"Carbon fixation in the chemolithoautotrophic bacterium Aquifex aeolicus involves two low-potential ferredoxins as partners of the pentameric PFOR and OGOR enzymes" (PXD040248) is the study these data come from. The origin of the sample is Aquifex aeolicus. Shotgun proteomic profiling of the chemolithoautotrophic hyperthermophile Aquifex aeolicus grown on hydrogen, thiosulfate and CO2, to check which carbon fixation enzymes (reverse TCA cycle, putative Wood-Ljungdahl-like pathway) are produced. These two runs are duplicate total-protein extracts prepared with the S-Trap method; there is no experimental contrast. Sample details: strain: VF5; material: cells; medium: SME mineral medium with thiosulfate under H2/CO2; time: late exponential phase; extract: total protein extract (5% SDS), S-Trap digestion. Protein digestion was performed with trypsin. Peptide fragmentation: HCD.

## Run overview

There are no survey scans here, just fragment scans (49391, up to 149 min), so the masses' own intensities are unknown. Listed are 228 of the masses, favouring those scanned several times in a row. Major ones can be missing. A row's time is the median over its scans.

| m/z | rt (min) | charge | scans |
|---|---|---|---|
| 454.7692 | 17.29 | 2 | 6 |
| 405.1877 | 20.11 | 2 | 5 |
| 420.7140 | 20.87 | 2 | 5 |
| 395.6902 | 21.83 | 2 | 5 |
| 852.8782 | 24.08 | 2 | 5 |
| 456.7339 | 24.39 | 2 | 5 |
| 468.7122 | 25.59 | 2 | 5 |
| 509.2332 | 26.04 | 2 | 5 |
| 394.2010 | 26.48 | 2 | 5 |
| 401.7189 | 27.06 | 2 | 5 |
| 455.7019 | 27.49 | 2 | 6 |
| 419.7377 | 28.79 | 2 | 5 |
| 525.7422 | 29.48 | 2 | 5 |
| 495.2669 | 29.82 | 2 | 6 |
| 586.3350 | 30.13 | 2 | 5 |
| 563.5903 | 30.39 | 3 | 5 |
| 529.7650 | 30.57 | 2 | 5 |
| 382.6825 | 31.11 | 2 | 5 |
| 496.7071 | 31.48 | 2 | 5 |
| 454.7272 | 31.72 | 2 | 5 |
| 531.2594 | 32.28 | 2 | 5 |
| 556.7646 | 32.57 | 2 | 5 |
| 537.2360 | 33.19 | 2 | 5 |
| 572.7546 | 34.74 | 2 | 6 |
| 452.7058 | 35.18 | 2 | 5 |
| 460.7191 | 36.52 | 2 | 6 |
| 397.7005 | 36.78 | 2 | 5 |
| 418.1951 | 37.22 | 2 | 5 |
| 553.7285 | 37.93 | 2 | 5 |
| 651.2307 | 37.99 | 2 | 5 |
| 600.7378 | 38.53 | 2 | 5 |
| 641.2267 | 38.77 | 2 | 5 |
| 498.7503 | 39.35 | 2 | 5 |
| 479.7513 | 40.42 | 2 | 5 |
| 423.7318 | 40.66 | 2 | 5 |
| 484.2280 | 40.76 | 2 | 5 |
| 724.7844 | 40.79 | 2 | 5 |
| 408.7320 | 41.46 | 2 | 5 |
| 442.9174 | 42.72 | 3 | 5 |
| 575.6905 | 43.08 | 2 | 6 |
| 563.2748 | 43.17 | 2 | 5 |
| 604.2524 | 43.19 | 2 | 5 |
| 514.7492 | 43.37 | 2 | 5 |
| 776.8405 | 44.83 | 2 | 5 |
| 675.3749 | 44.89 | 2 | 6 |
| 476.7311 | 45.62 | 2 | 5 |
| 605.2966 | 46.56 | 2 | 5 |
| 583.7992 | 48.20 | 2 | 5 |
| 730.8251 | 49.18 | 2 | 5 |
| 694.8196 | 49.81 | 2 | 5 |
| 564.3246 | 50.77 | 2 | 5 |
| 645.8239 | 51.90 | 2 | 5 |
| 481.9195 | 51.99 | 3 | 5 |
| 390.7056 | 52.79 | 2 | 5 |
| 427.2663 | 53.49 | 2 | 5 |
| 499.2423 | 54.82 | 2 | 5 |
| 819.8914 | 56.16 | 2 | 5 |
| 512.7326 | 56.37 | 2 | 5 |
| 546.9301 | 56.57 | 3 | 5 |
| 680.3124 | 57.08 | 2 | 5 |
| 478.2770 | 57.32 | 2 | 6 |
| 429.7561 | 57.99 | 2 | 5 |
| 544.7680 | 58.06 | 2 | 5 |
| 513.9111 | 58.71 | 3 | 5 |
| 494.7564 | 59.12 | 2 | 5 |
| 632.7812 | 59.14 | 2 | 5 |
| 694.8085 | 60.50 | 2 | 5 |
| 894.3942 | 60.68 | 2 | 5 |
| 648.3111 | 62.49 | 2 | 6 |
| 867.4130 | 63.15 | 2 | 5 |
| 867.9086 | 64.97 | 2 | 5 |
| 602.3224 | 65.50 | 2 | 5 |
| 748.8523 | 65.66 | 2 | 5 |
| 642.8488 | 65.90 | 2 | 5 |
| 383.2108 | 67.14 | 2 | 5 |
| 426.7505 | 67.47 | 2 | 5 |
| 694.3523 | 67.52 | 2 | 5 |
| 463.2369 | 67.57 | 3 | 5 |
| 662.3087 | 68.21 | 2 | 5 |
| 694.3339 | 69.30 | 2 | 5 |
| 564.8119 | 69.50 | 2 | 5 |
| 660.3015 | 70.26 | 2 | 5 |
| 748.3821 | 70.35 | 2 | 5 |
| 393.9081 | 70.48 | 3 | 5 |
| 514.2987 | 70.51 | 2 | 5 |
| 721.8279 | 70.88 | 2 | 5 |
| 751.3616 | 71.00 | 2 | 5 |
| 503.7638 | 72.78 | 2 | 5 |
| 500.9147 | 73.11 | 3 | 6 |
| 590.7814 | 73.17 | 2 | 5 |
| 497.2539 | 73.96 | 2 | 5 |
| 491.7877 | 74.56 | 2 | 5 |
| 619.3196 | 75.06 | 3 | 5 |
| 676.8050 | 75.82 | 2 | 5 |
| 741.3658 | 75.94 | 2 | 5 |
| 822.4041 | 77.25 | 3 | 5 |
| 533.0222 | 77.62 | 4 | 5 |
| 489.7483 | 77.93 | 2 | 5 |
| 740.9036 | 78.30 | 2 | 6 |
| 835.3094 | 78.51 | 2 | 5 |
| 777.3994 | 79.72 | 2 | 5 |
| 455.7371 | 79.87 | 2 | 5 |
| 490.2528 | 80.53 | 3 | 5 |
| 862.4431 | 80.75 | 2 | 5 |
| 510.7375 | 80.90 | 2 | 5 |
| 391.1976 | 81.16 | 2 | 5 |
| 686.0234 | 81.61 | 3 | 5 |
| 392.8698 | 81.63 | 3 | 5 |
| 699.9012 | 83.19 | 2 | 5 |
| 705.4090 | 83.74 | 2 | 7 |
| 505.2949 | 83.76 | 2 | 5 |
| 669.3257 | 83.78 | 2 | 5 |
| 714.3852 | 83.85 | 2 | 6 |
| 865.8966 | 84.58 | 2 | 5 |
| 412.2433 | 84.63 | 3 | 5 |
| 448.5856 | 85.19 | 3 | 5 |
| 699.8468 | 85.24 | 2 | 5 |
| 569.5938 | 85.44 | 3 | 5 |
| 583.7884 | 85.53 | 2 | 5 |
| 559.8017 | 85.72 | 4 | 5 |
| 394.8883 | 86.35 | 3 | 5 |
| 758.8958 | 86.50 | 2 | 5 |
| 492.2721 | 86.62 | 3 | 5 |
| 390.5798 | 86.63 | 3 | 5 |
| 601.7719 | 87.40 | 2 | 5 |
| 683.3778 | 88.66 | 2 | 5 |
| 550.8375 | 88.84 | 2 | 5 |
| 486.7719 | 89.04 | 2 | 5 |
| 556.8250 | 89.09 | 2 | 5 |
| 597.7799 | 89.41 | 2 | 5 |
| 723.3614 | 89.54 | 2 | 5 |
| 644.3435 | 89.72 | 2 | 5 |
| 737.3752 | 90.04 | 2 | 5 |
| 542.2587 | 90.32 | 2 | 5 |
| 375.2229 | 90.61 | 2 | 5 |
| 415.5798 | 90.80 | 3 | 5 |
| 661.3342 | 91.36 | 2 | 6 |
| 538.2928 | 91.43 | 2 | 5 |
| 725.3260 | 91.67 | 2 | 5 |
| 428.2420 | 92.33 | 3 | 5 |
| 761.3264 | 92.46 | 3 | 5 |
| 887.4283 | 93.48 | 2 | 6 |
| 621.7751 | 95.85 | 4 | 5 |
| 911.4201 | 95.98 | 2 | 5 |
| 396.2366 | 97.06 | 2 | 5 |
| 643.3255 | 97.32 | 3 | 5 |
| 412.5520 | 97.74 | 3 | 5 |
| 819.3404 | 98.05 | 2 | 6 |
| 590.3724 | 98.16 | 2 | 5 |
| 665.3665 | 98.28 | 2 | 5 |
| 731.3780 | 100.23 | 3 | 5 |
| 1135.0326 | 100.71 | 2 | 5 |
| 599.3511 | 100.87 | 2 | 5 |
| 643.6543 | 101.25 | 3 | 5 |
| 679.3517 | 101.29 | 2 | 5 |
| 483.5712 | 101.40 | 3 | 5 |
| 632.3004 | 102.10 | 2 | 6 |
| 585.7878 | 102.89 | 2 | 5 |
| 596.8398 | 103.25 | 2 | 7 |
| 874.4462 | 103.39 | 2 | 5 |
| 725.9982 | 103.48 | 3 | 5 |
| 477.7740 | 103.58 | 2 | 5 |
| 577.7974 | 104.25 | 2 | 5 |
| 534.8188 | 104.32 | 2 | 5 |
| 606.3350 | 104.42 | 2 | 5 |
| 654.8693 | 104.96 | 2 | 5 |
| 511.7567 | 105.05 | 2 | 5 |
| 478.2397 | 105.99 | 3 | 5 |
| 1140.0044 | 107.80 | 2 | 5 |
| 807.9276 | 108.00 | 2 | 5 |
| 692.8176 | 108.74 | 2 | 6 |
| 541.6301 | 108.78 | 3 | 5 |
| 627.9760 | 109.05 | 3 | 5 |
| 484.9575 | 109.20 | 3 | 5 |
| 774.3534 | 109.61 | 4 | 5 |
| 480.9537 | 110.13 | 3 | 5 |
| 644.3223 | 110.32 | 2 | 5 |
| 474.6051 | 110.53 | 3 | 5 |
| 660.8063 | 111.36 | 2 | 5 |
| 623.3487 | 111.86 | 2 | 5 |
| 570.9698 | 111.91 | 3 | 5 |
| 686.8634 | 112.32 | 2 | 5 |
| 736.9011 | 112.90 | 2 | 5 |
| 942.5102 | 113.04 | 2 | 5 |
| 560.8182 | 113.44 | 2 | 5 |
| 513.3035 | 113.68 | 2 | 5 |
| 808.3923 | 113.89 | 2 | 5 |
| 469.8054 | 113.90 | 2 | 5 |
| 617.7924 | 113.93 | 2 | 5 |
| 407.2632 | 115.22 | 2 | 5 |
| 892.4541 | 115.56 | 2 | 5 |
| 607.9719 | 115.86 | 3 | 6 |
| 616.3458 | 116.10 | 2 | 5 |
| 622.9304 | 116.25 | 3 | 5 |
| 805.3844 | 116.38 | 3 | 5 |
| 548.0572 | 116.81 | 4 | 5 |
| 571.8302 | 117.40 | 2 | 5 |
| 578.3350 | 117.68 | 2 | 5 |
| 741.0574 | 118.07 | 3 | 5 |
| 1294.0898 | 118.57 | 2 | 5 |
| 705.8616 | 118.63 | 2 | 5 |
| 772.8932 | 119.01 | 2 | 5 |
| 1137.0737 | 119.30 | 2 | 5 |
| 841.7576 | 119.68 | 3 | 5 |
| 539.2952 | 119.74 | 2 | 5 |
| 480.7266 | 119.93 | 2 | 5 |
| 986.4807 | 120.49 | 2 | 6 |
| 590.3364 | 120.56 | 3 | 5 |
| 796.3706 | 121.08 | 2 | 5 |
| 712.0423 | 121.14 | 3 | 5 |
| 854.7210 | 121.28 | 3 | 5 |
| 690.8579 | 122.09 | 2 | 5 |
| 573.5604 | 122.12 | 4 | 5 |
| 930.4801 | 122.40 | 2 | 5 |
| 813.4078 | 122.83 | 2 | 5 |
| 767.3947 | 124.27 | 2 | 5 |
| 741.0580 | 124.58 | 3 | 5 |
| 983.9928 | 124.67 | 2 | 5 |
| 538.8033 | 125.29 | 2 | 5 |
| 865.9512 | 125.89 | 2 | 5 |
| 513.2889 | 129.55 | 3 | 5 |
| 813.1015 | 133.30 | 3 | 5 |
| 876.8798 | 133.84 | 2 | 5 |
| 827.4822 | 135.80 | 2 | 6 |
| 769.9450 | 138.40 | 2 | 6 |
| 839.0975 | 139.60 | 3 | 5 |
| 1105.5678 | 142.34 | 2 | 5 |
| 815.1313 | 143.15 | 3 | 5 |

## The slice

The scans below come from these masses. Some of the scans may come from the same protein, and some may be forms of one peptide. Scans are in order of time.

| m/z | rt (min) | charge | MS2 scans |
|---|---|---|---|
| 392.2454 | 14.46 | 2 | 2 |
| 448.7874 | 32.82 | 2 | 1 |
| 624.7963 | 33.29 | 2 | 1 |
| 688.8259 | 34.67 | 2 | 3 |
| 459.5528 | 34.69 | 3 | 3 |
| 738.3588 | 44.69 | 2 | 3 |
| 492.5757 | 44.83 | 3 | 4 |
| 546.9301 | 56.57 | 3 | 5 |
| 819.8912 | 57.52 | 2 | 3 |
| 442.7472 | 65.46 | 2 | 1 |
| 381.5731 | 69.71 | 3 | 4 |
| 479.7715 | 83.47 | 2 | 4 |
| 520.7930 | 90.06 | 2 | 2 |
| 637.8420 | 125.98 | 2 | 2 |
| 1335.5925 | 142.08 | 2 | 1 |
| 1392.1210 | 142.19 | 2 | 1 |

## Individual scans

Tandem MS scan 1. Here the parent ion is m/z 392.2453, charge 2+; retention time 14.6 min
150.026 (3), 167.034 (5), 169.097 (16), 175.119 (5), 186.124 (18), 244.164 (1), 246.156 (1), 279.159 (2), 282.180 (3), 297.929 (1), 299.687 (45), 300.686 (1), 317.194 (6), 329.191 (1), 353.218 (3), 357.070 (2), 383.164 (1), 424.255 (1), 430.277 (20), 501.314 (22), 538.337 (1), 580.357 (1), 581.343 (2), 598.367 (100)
Candidates, best first:
1) GKPALAAR (prob. 0.99)
Source protein: Porin (aq_1862, O67714)
Peak annotations: 169.097 b2-NH3; 175.119 y1; 186.124 b2; 246.156 y2; 282.180 internal PAL; 299.687 y6++; 317.194 y3; 353.218 internal PALA; 424.255 internal PALAA; 430.277 y4; 501.314 y5; 538.337 b6; 581.343 y6-NH3; 598.367 y6

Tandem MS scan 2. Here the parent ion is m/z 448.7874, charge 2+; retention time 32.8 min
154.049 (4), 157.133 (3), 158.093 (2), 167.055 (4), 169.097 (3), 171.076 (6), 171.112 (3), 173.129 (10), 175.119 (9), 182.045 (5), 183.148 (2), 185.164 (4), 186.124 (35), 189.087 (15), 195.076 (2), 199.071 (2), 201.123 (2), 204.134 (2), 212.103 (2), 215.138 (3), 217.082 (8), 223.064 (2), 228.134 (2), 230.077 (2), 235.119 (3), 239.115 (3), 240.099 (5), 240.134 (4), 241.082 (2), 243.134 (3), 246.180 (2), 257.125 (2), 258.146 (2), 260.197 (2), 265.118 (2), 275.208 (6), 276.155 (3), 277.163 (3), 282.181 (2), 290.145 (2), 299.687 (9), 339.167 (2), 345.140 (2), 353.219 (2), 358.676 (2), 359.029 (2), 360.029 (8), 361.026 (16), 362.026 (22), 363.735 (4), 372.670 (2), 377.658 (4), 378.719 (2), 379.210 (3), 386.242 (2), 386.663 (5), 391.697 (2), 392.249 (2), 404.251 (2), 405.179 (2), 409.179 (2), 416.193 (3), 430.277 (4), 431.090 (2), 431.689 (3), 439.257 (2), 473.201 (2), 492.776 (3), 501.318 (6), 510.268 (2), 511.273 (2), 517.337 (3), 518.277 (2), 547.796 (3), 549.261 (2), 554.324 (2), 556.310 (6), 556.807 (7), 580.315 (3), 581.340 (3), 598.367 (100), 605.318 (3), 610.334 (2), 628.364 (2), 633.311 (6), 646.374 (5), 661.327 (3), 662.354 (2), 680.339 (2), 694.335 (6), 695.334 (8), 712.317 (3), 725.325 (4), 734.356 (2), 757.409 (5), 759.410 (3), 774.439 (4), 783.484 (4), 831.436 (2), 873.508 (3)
Compared with scan 1, this peptide measures about 113.08 Da heavier. The peaks in common include scan 1's y1, y4, y5, y6 and y6++.
Candidates, best first:
1) LGKPALAAR (prob. 0.99)
Source protein: Porin (aq_1862, O67714)
Peak annotations: 158.093 y1-NH3; 171.112 b2; 175.119 y1; 282.181 b3-NH3; 299.687 y6++; 353.219 b8-NH3++; 363.735 y7++; 392.249 y8++; 430.277 y4; 501.318 y5; 581.340 y6-NH3; 598.367 y6; 783.484 y8

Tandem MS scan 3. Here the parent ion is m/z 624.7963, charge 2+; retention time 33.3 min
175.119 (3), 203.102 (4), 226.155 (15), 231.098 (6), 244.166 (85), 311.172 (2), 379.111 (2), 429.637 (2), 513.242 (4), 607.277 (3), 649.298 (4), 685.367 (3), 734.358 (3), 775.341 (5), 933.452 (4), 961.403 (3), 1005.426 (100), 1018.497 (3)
Candidates, best first:
1) TEFDRPGSDPK (prob. 0.70)
Source protein: Porin (aq_1862, O67714), if the peptide is right
Peak annotations: 203.102 a2; 226.155 y2-H2O; 231.098 b2; 244.166 y2; 649.298 b5; 1005.426 b9; 1018.497 y9

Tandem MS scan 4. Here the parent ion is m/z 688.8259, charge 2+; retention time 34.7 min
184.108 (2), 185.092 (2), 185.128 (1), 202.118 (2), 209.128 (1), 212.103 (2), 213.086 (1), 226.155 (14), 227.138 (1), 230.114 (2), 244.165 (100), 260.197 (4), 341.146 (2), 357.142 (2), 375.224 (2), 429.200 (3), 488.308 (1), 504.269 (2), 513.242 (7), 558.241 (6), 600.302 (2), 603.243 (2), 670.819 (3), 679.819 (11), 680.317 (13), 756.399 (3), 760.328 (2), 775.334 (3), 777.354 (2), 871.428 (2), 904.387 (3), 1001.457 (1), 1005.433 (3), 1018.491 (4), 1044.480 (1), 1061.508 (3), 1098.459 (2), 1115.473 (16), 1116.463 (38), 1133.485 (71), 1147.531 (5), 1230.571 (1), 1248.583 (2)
Candidates, best first:
1) QTEFDRPGSDPK (prob. 0.99)
Source protein: Porin (aq_1862, O67714)
Peak annotations: 202.118 a2; 212.103 b2-H2O; 213.086 b2-NH3; 226.155 y2-H2O; 227.138 y2-NH3; 230.114 b2; 244.165 y2; 341.146 b3-H2O; 357.142 internal PGSD; 429.200 y4-NH3; 558.241 b10-H2O++; 600.302 y6; 603.243 b5-H2O; 679.819 prec-H2O++; 680.317 prec-NH3++; 756.399 y7; 760.328 b6-NH3; 777.354 b6; 871.428 y8; 1001.457 y9-NH3; 1018.491 y9; 1115.473 b10-H2O; 1116.463 b10-NH3; 1133.485 b10; 1147.531 y10; 1230.571 y11-H2O; 1248.583 y11

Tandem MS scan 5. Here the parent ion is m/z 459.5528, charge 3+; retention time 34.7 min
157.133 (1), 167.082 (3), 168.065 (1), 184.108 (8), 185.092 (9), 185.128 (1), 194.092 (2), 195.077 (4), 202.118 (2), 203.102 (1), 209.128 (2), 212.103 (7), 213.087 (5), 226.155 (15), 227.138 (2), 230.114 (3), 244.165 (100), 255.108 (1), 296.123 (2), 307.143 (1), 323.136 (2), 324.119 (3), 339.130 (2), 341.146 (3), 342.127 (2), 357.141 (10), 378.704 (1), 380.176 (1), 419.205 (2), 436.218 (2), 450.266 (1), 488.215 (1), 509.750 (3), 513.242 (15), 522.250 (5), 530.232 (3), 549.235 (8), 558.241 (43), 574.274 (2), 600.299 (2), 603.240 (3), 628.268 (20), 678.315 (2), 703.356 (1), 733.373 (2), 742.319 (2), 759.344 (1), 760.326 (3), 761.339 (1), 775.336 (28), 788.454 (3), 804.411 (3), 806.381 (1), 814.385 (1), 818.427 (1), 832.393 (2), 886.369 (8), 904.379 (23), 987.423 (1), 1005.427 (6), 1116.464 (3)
Same neutral mass as scan 4, at another charge and at about the same time. Recurring here: that scan's b2, y2 and y6.
Candidates, best first:
1) QTEFDRPGSDPK (prob. 0.99)
Source protein: Porin (aq_1862, O67714)
Peak annotations: 202.118 a2; 212.103 b2-H2O; 213.087 b2-NH3; 226.155 y2-H2O; 227.138 y2-NH3; 230.114 b2; 244.165 y2; 341.146 b3-H2O; 342.127 b3-NH3; 357.141 internal PGSD; 378.704 y7++; 380.176 b6-H2O++; 419.205 internal FDR; 436.218 y8++; 488.215 b4-H2O; 509.750 y9++; 558.241 b10-H2O++; 574.274 y10++; 600.299 y6; 603.240 b5-H2O; 759.344 b6-H2O; 760.326 b6-NH3; 1116.464 b10-NH3

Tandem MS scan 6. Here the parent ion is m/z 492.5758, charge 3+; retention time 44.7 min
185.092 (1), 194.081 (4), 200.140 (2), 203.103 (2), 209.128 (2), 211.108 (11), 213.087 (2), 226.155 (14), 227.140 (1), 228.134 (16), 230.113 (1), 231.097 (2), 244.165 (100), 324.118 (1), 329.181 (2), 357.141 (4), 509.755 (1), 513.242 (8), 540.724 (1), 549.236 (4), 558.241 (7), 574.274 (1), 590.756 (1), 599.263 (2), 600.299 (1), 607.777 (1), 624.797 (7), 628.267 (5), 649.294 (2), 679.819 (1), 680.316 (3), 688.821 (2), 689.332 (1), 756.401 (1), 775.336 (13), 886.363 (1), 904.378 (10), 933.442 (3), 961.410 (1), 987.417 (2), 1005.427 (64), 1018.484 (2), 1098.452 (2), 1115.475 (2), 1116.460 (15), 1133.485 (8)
Relative to scan 4, the neutral mass is about 99.07 Da heavier. The peaks in common include that scan's y2, y6 and y7. Shifted by that mass: scan 4's b2 to 329.181 (b3 here).
Candidates, best first:
1) VQTEFDRPGSDPK (prob. 0.99)
Source protein: Porin (aq_1862, O67714)
Peak annotations: 185.092 internal DP-CO; 200.140 a2; 203.103 internal TE-CO; 211.108 b2-NH3; 213.087 internal DP; 226.155 y2-H2O; 227.140 y2-NH3; 228.134 b2; 230.113 internal QT; 231.097 internal TE; 244.165 y2; 329.181 b3; 357.141 internal PGSD; 509.755 y9++; 574.274 y10++; 600.299 y6; 607.777 b11-H2O++; 624.797 y11++; 679.819 y12-H2O++; 680.316 y12-NH3++; 688.821 y12++; 756.401 y7

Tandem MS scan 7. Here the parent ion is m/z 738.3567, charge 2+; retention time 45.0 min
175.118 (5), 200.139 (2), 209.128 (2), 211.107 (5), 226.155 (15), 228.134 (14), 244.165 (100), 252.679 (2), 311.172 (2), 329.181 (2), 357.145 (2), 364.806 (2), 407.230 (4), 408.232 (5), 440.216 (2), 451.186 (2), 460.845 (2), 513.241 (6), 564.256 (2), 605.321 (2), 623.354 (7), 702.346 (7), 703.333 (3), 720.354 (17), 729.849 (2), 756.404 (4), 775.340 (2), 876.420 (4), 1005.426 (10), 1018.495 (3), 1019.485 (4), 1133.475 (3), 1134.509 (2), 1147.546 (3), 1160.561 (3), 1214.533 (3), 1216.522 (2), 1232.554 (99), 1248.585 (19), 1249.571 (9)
The same neutral mass as scan 6, in a different charge state and at about the same time. Recurring here: scan 6's b2, b3, y2 and y7.
Candidates, best first:
1) VQTEFDRPGSDPK (prob. 0.99)
Source protein: Porin (aq_1862, O67714)
Peak annotations: 200.139 a2; 211.107 b2-NH3; 226.155 y2-H2O; 228.134 b2; 244.165 y2; 311.172 b3-H2O; 329.181 b3; 440.216 b4-H2O; 729.849 prec-NH3++; 756.404 y7; 876.420 b7; 1018.495 y9; 1147.546 y10; 1214.533 b11-H2O; 1232.554 b11; 1248.585 y11

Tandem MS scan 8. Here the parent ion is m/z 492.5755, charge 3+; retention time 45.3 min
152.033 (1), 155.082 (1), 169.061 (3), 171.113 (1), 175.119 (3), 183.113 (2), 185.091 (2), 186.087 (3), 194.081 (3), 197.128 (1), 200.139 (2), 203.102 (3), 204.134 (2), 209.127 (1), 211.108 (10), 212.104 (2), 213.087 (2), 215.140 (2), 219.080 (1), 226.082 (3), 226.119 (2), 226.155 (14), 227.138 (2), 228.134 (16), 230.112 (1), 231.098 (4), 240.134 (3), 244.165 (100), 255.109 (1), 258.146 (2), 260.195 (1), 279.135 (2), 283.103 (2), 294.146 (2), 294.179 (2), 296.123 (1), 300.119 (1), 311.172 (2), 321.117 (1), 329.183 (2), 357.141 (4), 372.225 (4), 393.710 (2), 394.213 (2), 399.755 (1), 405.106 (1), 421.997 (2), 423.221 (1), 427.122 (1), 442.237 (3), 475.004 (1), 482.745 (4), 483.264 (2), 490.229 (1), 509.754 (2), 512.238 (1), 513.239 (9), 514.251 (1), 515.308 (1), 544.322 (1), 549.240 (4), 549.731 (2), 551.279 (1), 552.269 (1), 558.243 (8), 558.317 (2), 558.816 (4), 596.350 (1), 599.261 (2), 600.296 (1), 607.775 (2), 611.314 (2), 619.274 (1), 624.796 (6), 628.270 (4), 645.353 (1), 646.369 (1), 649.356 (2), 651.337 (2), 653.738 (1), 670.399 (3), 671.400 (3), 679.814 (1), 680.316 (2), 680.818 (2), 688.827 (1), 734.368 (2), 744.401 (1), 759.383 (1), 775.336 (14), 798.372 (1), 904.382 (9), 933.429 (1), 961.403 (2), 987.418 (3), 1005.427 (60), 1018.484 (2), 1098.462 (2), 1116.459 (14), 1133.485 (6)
Same precursor as scan 6. The peaks in common include that scan's b2, b3, y2, y6, y9++, y11++ and y12++.
Candidates, best first:
1) VQTEFDRPGSDPK (prob. 0.99)
Source protein: Porin (aq_1862, O67714)
Peak annotations: 200.139 a2; 211.108 b2-NH3; 226.155 y2-H2O; 227.138 y2-NH3; 228.134 b2; 244.165 y2; 300.119 internal SDP; 311.172 b3-H2O; 329.183 b3; 357.141 internal PGSD; 509.754 y9++; 600.296 y6; 607.775 b11-H2O++; 624.796 y11++; 679.814 y12-H2O++; 680.316 y12-NH3++; 680.818 y12-NH3++ iso1; 688.827 y12++; 1018.484 y9

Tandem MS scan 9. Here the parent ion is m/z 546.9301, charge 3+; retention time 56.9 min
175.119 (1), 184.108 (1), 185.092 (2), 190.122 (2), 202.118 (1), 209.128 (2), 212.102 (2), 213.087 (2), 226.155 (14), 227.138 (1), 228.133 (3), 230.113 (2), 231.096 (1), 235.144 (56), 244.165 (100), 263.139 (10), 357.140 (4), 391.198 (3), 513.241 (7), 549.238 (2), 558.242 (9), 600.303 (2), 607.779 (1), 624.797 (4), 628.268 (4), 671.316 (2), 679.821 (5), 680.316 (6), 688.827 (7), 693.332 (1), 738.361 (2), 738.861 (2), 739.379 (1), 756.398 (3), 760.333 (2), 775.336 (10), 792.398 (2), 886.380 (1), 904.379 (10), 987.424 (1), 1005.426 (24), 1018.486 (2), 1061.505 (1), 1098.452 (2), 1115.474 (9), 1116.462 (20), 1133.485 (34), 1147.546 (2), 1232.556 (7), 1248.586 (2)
Compared with scan 6, this peptide measures about 163.06 Da heavier. Shared peaks include that scan's y2, y6, y7, y11++ and y12++. Moved by the same mass: that scan's b2 to 391.198 (b3 here).
Candidates, best first:
1) YVQTEFDRPGSDPK (prob. 0.99)
Source protein: Porin (aq_1862, O67714)
Peak annotations: 185.092 internal DP-CO; 202.118 internal QT-CO; 212.102 internal QT-H2O; 213.087 internal DP; 226.155 y2-H2O; 227.138 y2-NH3; 228.133 internal VQ; 230.113 internal QT; 231.096 internal TE; 235.144 a2; 244.165 y2; 263.139 b2; 357.140 internal PGSD; 391.198 b3; 600.303 y6; 624.797 y11++; 679.821 y12-H2O++; 680.316 y12-NH3++; 688.827 y12++; 738.361 y13++; 738.861 y13++ iso1; 739.379 y7-NH3; 756.398 y7; 1018.486 y9; 1147.546 y10; 1248.586 y11

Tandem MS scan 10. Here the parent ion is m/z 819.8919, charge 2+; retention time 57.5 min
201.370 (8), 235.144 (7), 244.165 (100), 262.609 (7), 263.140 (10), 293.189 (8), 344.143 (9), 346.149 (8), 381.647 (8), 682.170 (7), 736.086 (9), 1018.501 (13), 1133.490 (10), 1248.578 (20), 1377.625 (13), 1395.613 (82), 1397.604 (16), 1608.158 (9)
The same neutral mass as scan 9, in a different charge state. The peaks in common include scan 9's b2, y2, y9 and y11.
Candidates, best first:
1) YVQTEFDRPGSDPK (prob. 0.90)
Source protein: Porin (aq_1862, O67714)
Peak annotations: 235.144 a2; 244.165 y2; 263.140 b2; 1018.501 y9; 1248.578 y11; 1377.625 b12-H2O; 1395.613 b12

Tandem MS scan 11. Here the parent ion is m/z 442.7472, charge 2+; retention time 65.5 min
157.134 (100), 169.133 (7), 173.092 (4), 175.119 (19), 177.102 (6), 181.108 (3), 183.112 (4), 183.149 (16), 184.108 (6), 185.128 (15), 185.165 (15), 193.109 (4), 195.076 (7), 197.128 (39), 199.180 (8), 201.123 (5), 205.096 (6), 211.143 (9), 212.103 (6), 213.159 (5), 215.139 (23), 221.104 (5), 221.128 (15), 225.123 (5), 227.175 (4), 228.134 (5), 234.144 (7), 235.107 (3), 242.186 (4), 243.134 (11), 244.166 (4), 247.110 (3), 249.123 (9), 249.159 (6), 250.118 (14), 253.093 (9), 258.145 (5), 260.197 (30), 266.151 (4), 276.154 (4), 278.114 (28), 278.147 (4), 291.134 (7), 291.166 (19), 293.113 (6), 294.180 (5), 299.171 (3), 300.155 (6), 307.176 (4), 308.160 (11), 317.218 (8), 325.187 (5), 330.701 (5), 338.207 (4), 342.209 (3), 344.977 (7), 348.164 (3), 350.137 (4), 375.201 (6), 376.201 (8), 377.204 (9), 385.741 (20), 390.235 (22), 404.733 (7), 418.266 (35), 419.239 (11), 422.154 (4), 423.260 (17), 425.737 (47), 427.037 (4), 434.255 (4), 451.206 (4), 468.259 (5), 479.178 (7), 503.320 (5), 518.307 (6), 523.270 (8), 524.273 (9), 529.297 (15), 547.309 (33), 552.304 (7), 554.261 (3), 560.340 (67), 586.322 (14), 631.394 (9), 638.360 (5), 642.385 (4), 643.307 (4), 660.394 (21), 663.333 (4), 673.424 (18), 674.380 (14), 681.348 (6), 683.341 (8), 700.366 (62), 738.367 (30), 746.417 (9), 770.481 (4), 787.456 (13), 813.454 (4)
Candidates, best first:
1) AINYYIK (prob. 0.98)
Source protein: Porin (aq_1862, O67714)
Peak annotations: 157.134 a2; 185.128 b2; 242.186 y2-H2O; 260.197 y2; 299.171 b3; 423.260 y3; 554.261 internal INYY; 586.322 y4; 683.341 y5-NH3; 700.366 y5; 813.454 y6

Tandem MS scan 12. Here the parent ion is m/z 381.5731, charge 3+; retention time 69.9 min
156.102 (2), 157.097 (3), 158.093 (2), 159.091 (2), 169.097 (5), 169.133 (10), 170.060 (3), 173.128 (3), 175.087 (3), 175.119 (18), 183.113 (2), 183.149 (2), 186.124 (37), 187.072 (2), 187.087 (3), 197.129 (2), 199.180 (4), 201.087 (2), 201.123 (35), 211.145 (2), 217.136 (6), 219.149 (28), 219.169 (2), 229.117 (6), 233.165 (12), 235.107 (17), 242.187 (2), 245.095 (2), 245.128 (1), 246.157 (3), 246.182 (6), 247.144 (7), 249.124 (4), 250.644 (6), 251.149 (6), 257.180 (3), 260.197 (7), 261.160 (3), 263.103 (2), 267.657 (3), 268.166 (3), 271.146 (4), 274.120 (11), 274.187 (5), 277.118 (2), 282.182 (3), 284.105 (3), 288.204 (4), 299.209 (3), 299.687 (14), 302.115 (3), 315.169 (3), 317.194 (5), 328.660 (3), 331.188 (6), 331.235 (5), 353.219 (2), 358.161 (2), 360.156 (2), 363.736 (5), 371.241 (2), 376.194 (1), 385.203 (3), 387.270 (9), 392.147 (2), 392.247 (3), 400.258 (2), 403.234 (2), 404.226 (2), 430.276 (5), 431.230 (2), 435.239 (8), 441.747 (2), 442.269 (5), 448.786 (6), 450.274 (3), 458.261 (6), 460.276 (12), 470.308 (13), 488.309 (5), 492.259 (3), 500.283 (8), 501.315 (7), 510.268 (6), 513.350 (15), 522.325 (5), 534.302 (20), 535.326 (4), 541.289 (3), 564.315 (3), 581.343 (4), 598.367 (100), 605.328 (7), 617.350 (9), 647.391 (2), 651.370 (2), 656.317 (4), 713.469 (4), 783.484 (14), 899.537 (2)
Compared with scan 2, this peptide measures about 246.14 Da heavier. The peaks in common include that scan's y1, y4, y5, y6, y6++, y7++, y8 and y8++.
Candidates, best first:
1) VFLGKPALAAR (prob. 0.99)
Source protein: Porin (aq_1862, O67714)
Peak annotations: 158.093 y1-NH3; 175.119 y1; 219.149 a2; 246.157 y2; 247.144 b2; 282.182 internal PAL; 299.209 internal LGK; 299.687 y6++; 317.194 y3; 353.219 internal PALA; 363.736 y7++; 392.247 y8++; 430.276 y4; 448.786 y9++; 501.315 y5; 522.325 y10++; 581.343 y6-NH3; 598.367 y6; 783.484 y8

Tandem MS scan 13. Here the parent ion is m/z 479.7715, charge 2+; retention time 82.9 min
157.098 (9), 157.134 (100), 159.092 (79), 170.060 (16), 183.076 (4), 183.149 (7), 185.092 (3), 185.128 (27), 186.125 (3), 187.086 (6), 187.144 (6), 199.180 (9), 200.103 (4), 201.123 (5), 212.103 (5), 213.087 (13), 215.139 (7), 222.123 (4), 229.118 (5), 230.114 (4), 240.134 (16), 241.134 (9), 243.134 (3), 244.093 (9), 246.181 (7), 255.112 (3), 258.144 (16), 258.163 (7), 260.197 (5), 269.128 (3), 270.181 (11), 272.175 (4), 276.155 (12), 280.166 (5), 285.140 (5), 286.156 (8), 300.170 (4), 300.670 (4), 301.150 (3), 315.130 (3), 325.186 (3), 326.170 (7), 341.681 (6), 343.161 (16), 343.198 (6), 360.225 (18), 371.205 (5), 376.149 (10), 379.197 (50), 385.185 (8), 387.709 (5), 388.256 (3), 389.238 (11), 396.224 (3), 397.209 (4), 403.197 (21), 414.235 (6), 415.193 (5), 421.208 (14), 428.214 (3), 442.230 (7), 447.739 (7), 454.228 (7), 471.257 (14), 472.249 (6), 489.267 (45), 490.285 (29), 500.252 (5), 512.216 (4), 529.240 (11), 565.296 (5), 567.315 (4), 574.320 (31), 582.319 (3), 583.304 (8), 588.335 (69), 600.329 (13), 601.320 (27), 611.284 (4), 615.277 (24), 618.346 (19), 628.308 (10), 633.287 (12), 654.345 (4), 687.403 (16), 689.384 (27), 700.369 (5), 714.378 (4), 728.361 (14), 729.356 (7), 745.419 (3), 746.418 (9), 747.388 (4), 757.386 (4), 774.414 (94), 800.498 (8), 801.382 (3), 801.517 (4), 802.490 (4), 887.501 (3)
Candidates, best first:
1) ALWVENVK (prob. 0.99)
Source protein: Porin (aq_1862, O67714)
Peak annotations: 157.134 a2; 159.092 imm(W); 185.128 b2; 201.123 internal VE-CO; 229.118 internal VE; 244.093 internal EN; 246.181 y2; 272.175 internal LW-CO; 286.156 y5-NH3++; 300.170 internal LW; 343.161 internal VEN; 343.198 y3-NH3; 360.225 y3; 371.205 b3; 379.197 y6-NH3++; 387.709 y6++; 442.230 internal VENV; 471.257 prec-NH3++; 489.267 y4; 529.240 internal WVEN; 588.335 y5; 757.386 y6-NH3; 774.414 y6; 887.501 y7

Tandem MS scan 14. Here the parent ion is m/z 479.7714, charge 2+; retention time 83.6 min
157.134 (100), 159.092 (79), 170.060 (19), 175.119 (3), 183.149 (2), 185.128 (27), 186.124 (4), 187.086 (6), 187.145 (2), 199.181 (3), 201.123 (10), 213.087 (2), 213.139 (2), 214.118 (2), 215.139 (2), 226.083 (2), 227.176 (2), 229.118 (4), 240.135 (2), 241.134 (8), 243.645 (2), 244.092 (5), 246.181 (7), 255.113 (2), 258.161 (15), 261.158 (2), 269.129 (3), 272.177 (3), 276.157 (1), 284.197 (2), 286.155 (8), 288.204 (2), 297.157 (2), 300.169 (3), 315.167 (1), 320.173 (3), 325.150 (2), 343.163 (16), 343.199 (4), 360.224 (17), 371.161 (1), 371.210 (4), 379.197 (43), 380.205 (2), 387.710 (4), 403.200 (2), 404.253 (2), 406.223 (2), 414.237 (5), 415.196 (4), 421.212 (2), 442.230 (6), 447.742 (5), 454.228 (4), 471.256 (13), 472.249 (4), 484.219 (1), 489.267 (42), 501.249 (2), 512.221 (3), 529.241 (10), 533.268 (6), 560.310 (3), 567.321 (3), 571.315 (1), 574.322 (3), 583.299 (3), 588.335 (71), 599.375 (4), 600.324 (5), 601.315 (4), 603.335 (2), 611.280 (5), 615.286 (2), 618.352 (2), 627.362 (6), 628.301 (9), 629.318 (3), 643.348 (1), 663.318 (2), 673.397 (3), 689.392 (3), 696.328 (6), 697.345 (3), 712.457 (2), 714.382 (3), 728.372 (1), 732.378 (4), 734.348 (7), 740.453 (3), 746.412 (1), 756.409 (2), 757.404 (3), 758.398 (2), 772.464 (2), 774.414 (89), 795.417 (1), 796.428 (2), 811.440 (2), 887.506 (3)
Same precursor as scan 13. Recurring here: scan 13's b3, y2, y3, y4, y5, y6, y6++ and y7.
Candidates, best first:
1) ALWVENVK (prob. 0.99)
Source protein: Porin (aq_1862, O67714)
Peak annotations: 157.134 a2; 159.092 imm(W); 185.128 b2; 186.124 internal NV-CO; 201.123 internal VE-CO; 214.118 internal NV; 226.083 internal EN-H2O; 229.118 internal VE; 244.092 internal EN; 246.181 y2; 272.177 internal LW-CO; 286.155 y5-NH3++; 300.169 internal LW; 325.150 internal VEN-H2O; 343.163 internal VEN; 343.199 y3-NH3; 360.224 y3; 371.210 b3; 379.197 y6-NH3++; 387.710 y6++; 415.196 internal WVE; 442.230 internal VENV; 471.256 prec-NH3++; 489.267 y4; 529.241 internal WVEN; 588.335 y5; 696.328 b6-NH3; 756.409 y6-H2O; 774.414 y6; 887.506 y7

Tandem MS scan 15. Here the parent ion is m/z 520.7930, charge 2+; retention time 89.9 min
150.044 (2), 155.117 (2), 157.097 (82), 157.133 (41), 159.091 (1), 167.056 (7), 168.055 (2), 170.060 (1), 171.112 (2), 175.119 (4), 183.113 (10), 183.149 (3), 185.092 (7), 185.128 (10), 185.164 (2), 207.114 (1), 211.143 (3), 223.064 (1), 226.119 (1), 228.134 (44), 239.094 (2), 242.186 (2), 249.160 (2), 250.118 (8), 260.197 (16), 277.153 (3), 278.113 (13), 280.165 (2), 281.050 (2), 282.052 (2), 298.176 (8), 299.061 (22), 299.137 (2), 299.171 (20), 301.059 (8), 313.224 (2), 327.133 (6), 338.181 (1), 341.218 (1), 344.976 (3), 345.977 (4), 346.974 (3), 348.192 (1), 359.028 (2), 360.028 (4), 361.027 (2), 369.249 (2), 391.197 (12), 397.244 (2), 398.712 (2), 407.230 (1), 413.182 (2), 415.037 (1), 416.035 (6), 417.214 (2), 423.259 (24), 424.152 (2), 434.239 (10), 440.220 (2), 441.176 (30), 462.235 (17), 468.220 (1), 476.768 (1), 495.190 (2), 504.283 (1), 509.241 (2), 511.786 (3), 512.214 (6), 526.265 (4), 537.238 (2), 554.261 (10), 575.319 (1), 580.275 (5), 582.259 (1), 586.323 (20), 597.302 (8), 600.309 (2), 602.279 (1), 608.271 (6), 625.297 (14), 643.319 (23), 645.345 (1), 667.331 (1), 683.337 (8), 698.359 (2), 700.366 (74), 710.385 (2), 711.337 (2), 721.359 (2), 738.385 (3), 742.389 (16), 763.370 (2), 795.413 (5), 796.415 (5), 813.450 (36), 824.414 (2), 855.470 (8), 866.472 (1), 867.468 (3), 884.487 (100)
Relative to scan 11, this peptide measures about 156.09 Da heavier. Shared peaks include scan 11's y2, y3, y4, y5 and y6. Shifted by that mass: that scan's b2 to 341.218 (b4 here).
Candidates, best first:
1) GVAINYYIK (prob. 0.99)
Source protein: Porin (aq_1862, O67714)
Peak annotations: 157.097 b2; 157.133 internal AI-CO; 171.112 internal VA; 185.128 internal AI; 228.134 b3; 242.186 y2-H2O; 249.160 internal YI-CO; 250.118 internal NY-CO; 260.197 y2; 277.153 internal YI; 278.113 internal NY; 299.137 internal YY-CO; 299.171 internal AIN; 313.224 a4; 327.133 internal YY; 341.218 b4; 391.197 internal INY; 398.712 y6-NH3++; 407.230 y6++; 423.259 y3; 440.220 internal YYI; 441.176 internal NYY; 462.235 internal AINY; 511.786 prec-H2O++; 554.261 internal INYY; 586.323 y4; 600.309 b6-H2O; 683.337 y5-NH3; 700.366 y5; 763.370 b7-H2O; 813.450 y6; 867.468 y7-NH3; 884.487 y7

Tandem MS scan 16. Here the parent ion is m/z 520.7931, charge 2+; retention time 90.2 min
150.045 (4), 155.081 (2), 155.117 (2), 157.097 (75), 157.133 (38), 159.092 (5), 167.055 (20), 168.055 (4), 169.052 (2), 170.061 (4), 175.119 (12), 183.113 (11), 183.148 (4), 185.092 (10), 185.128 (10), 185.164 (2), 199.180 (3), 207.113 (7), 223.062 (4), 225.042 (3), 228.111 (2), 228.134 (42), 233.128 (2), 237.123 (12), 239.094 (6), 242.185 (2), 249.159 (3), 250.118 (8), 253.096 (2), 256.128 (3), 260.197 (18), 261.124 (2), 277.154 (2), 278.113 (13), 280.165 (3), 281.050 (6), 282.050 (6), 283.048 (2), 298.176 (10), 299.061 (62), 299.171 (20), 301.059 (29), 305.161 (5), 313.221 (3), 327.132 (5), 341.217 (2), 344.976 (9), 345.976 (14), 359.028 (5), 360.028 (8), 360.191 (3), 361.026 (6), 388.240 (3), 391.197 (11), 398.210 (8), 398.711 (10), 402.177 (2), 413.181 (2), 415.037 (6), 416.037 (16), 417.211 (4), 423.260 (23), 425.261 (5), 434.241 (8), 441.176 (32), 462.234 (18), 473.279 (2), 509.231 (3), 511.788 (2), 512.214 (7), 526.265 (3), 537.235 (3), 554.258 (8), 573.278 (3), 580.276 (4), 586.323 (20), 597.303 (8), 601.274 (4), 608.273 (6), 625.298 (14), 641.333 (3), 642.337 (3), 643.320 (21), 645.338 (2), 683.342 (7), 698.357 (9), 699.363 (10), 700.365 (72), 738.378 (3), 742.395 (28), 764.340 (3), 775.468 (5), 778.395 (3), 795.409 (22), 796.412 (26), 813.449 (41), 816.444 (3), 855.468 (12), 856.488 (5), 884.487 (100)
Same precursor as scan 15 and at about the same time. Shared peaks include scan 15's b3, b4, y2, y3, y4, y5, y6 and y7.
Candidates, best first:
1) GVAINYYIK (prob. 0.99)
Source protein: Porin (aq_1862, O67714)
Peak annotations: 157.097 b2; 228.134 b3; 242.185 y2-H2O; 260.197 y2; 299.171 internal AIN; 313.221 a4; 341.217 b4; 391.197 internal INY; 398.711 y6-NH3++; 423.260 y3; 441.176 internal NYY; 462.234 internal AINY; 511.788 prec-H2O++; 554.258 internal INYY; 586.323 y4; 683.342 y5-NH3; 700.365 y5; 813.449 y6; 884.487 y7

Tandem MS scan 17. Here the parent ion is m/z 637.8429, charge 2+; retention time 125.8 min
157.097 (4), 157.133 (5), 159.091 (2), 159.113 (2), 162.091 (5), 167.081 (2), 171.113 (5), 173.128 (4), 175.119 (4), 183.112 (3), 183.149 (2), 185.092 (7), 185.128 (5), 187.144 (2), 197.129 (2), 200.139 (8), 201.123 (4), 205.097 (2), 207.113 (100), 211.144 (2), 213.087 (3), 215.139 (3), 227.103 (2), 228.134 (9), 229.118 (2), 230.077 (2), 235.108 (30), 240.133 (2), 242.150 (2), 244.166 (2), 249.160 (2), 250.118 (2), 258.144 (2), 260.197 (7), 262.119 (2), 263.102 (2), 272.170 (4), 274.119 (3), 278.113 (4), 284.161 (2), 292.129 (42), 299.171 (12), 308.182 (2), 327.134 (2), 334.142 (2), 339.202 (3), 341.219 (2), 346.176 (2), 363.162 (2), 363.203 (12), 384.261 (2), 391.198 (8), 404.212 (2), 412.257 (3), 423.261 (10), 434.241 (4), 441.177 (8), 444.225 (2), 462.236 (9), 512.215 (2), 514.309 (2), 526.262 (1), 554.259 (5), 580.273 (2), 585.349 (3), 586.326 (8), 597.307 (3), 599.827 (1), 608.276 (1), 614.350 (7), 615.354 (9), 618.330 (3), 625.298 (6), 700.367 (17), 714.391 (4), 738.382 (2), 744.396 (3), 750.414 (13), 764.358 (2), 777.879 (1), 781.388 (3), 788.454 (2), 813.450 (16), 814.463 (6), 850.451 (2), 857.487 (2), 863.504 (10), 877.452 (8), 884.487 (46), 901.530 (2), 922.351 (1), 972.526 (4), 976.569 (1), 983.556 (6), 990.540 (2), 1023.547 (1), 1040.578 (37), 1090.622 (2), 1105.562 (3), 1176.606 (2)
Against scan 16, the neutral mass is about 234.10 Da heavier. Recurring here: scan 16's y2, y3, y4, y5, y6 and y7. Moved by the same mass: that scan's b2 to 391.198 (b4 here), b3 to 462.236 (b5 here).
Candidates, best first:
1) SFGVAINYYIK (prob. 0.99)
Source protein: Porin (aq_1862, O67714)
Peak annotations: 157.097 internal GV; 171.113 internal VA; 200.139 internal IN-CO; 205.097 internal FG; 207.113 a2; 228.134 internal IN; 235.108 b2; 250.118 internal NY-CO; 260.197 y2; 274.119 b3-H2O; 278.113 internal NY; 292.129 b3; 327.134 internal YY; 341.219 internal GVAI; 363.203 a4; 391.198 b4; 423.261 y3; 434.241 a5; 441.177 internal NYY; 444.225 b5-H2O; 462.236 b5; 554.259 internal INYY; 586.326 y4; 700.367 y5; 813.450 y6; 884.487 y7; 983.556 y8; 1023.547 y9-NH3; 1040.578 y9
Probable co-eluting peptide: LANLIIYEAVR [z=2] - 175.119 y1; 185.128 b2; 299.171 b3; 412.257 b4; 750.414 y6; 863.504 y7; 1090.622 y9

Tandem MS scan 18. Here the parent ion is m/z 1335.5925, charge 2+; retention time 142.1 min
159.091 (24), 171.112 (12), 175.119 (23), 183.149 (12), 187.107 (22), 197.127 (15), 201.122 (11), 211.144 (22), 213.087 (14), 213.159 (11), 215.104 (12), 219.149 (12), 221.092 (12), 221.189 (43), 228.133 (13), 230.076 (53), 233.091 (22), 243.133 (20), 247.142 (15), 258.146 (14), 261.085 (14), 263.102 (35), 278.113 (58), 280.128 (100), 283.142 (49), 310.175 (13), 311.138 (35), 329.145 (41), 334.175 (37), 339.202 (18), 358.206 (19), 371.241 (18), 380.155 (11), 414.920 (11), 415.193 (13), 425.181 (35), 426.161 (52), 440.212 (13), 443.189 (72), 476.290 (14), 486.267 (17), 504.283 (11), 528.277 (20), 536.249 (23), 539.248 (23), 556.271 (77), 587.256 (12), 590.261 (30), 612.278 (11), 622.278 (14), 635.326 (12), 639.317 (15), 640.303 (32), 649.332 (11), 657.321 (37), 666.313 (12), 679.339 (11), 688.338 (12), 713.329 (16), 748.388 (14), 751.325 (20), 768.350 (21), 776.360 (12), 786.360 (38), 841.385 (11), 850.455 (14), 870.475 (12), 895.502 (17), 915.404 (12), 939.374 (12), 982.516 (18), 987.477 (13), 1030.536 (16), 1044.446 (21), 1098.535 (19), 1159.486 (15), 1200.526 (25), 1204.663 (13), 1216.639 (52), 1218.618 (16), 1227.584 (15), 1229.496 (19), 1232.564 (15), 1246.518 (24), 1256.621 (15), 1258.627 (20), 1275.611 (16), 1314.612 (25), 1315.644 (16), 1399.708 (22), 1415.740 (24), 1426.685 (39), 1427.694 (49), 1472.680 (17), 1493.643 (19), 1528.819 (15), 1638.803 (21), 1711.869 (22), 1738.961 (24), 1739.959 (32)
Candidates, best first:
1) DNVNLTEEEDSYTDVGLSVFYNF (prob. 0.99)
Source protein: Porin (aq_1862, O67714)
Peak annotations: 230.076 b2; 258.146 internal GLS; 263.102 y2-NH3; 280.128 y2; 311.138 b3-H2O; 329.145 b3; 334.175 internal SVF; 415.193 a4; 425.181 b4-H2O; 426.161 b4-NH3; 443.189 b4; 528.277 a5; 539.248 b5-NH3; 556.271 b5; 590.261 y4; 639.317 b6-H2O; 657.321 b6; 768.350 b7-H2O; 776.360 y6; 786.360 b7; 915.404 b8; 1044.446 b9; 1159.486 b10; 1246.518 b11

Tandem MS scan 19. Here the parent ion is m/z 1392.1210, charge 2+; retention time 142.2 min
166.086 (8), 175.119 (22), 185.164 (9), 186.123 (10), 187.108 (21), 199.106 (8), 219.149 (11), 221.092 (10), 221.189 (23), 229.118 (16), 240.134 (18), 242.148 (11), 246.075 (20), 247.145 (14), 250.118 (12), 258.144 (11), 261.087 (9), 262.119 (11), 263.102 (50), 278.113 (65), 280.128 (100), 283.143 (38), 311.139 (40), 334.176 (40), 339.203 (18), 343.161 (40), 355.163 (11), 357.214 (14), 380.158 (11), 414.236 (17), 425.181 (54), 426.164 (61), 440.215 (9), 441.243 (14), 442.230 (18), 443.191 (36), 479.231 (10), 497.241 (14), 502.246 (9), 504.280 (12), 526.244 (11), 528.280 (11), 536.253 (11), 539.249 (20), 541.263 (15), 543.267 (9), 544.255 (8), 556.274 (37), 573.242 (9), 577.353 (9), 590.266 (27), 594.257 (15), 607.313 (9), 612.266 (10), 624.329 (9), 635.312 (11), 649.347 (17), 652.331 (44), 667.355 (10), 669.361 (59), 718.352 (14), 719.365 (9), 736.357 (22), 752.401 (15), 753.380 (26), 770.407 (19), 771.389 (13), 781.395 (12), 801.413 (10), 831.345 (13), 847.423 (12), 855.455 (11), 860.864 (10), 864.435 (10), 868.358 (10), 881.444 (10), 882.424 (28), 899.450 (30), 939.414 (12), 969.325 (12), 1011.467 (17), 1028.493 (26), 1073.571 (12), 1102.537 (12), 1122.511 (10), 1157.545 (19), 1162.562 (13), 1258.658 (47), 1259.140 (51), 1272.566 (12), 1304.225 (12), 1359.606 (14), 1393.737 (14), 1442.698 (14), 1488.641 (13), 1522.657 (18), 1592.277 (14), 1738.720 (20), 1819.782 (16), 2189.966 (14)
Relative to scan 18, this peptide measures about 113.06 Da heavier. The peaks in common include scan 18's y2 and y4. Moved by the same mass: scan 18's b10 to 1272.566 (b11 here).
Candidates, best first:
1) LDNVNLTEEEDSYTDVGLSVFYNF (prob. 0.90)
Source protein: Porin (aq_1862, O67714)
Peak annotations: 166.086 y1; 187.108 internal SV; 219.149 internal VF-CO; 229.118 b2; 240.134 internal GLS-H2O; 247.145 internal VF; 250.118 internal YN-CO; 258.144 internal GLS; 262.119 y2-H2O; 263.102 y2-NH3; 278.113 internal YN; 280.128 y2; 283.143 internal FY-CO; 311.139 internal FY; 334.176 internal SVF; 343.161 b3; 357.214 internal VGLS; 414.236 a4; 425.181 y3-H2O; 426.164 y3-NH3; 441.243 internal NVNL; 442.230 b4; 443.191 y3; 497.241 internal SVFY; 528.280 a5; 539.249 b5-NH3; 556.274 b5; 573.242 y4-NH3; 590.266 y4; 652.331 b6-NH3; 669.361 b6; 752.401 b7-H2O; 753.380 b7-NH3; 770.407 b7; 881.444 b8-H2O; 882.424 b8-NH3; 899.450 b8; 1011.467 b9-NH3; 1028.493 b9; 1157.545 b10; 1272.566 b11; 1359.606 b12; 1522.657 b13; 1738.720 b15; 1819.782 b16-H2O

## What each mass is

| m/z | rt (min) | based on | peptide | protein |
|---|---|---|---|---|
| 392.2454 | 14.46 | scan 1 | GKPALAAR | Porin (O67714) |
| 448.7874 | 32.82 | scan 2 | LGKPALAAR | Porin (O67714) |
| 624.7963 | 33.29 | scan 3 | TEFDRPGSDPK (uncertain) | Porin (O67714), if the peptide is right |
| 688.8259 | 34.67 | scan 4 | QTEFDRPGSDPK | Porin (O67714) |
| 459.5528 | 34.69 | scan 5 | QTEFDRPGSDPK | Porin (O67714) |
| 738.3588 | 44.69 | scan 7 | VQTEFDRPGSDPK | Porin (O67714) |
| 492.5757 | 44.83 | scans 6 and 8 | VQTEFDRPGSDPK | Porin (O67714) |
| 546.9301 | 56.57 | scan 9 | YVQTEFDRPGSDPK | Porin (O67714) |
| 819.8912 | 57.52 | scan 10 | YVQTEFDRPGSDPK | Porin (O67714) |
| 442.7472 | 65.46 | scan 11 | AINYYIK | Porin (O67714) |
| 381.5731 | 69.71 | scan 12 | VFLGKPALAAR | Porin (O67714) |
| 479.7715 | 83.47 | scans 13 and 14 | ALWVENVK | Porin (O67714) |
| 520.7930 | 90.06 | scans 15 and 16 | GVAINYYIK | Porin (O67714) |
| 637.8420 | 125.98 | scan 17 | SFGVAINYYIK | Porin (O67714) |
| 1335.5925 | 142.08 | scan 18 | DNVNLTEEEDSYTDVGLSVFYNF | Porin (O67714) |
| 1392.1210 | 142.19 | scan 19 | LDNVNLTEEEDSYTDVGLSVFYNF | Porin (O67714) |

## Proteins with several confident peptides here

- Scans 1, 2, 4, 5, 6, 7, 8, 9, 10, 11, 12, 13, 14, 15, 16, 17, 18 and 19: 12 peptides of Porin (aq_1862, O67714). These scans cover residues 310-334, 337-347 and 354-385 of its 385 residues. Scan 3 may belong here too.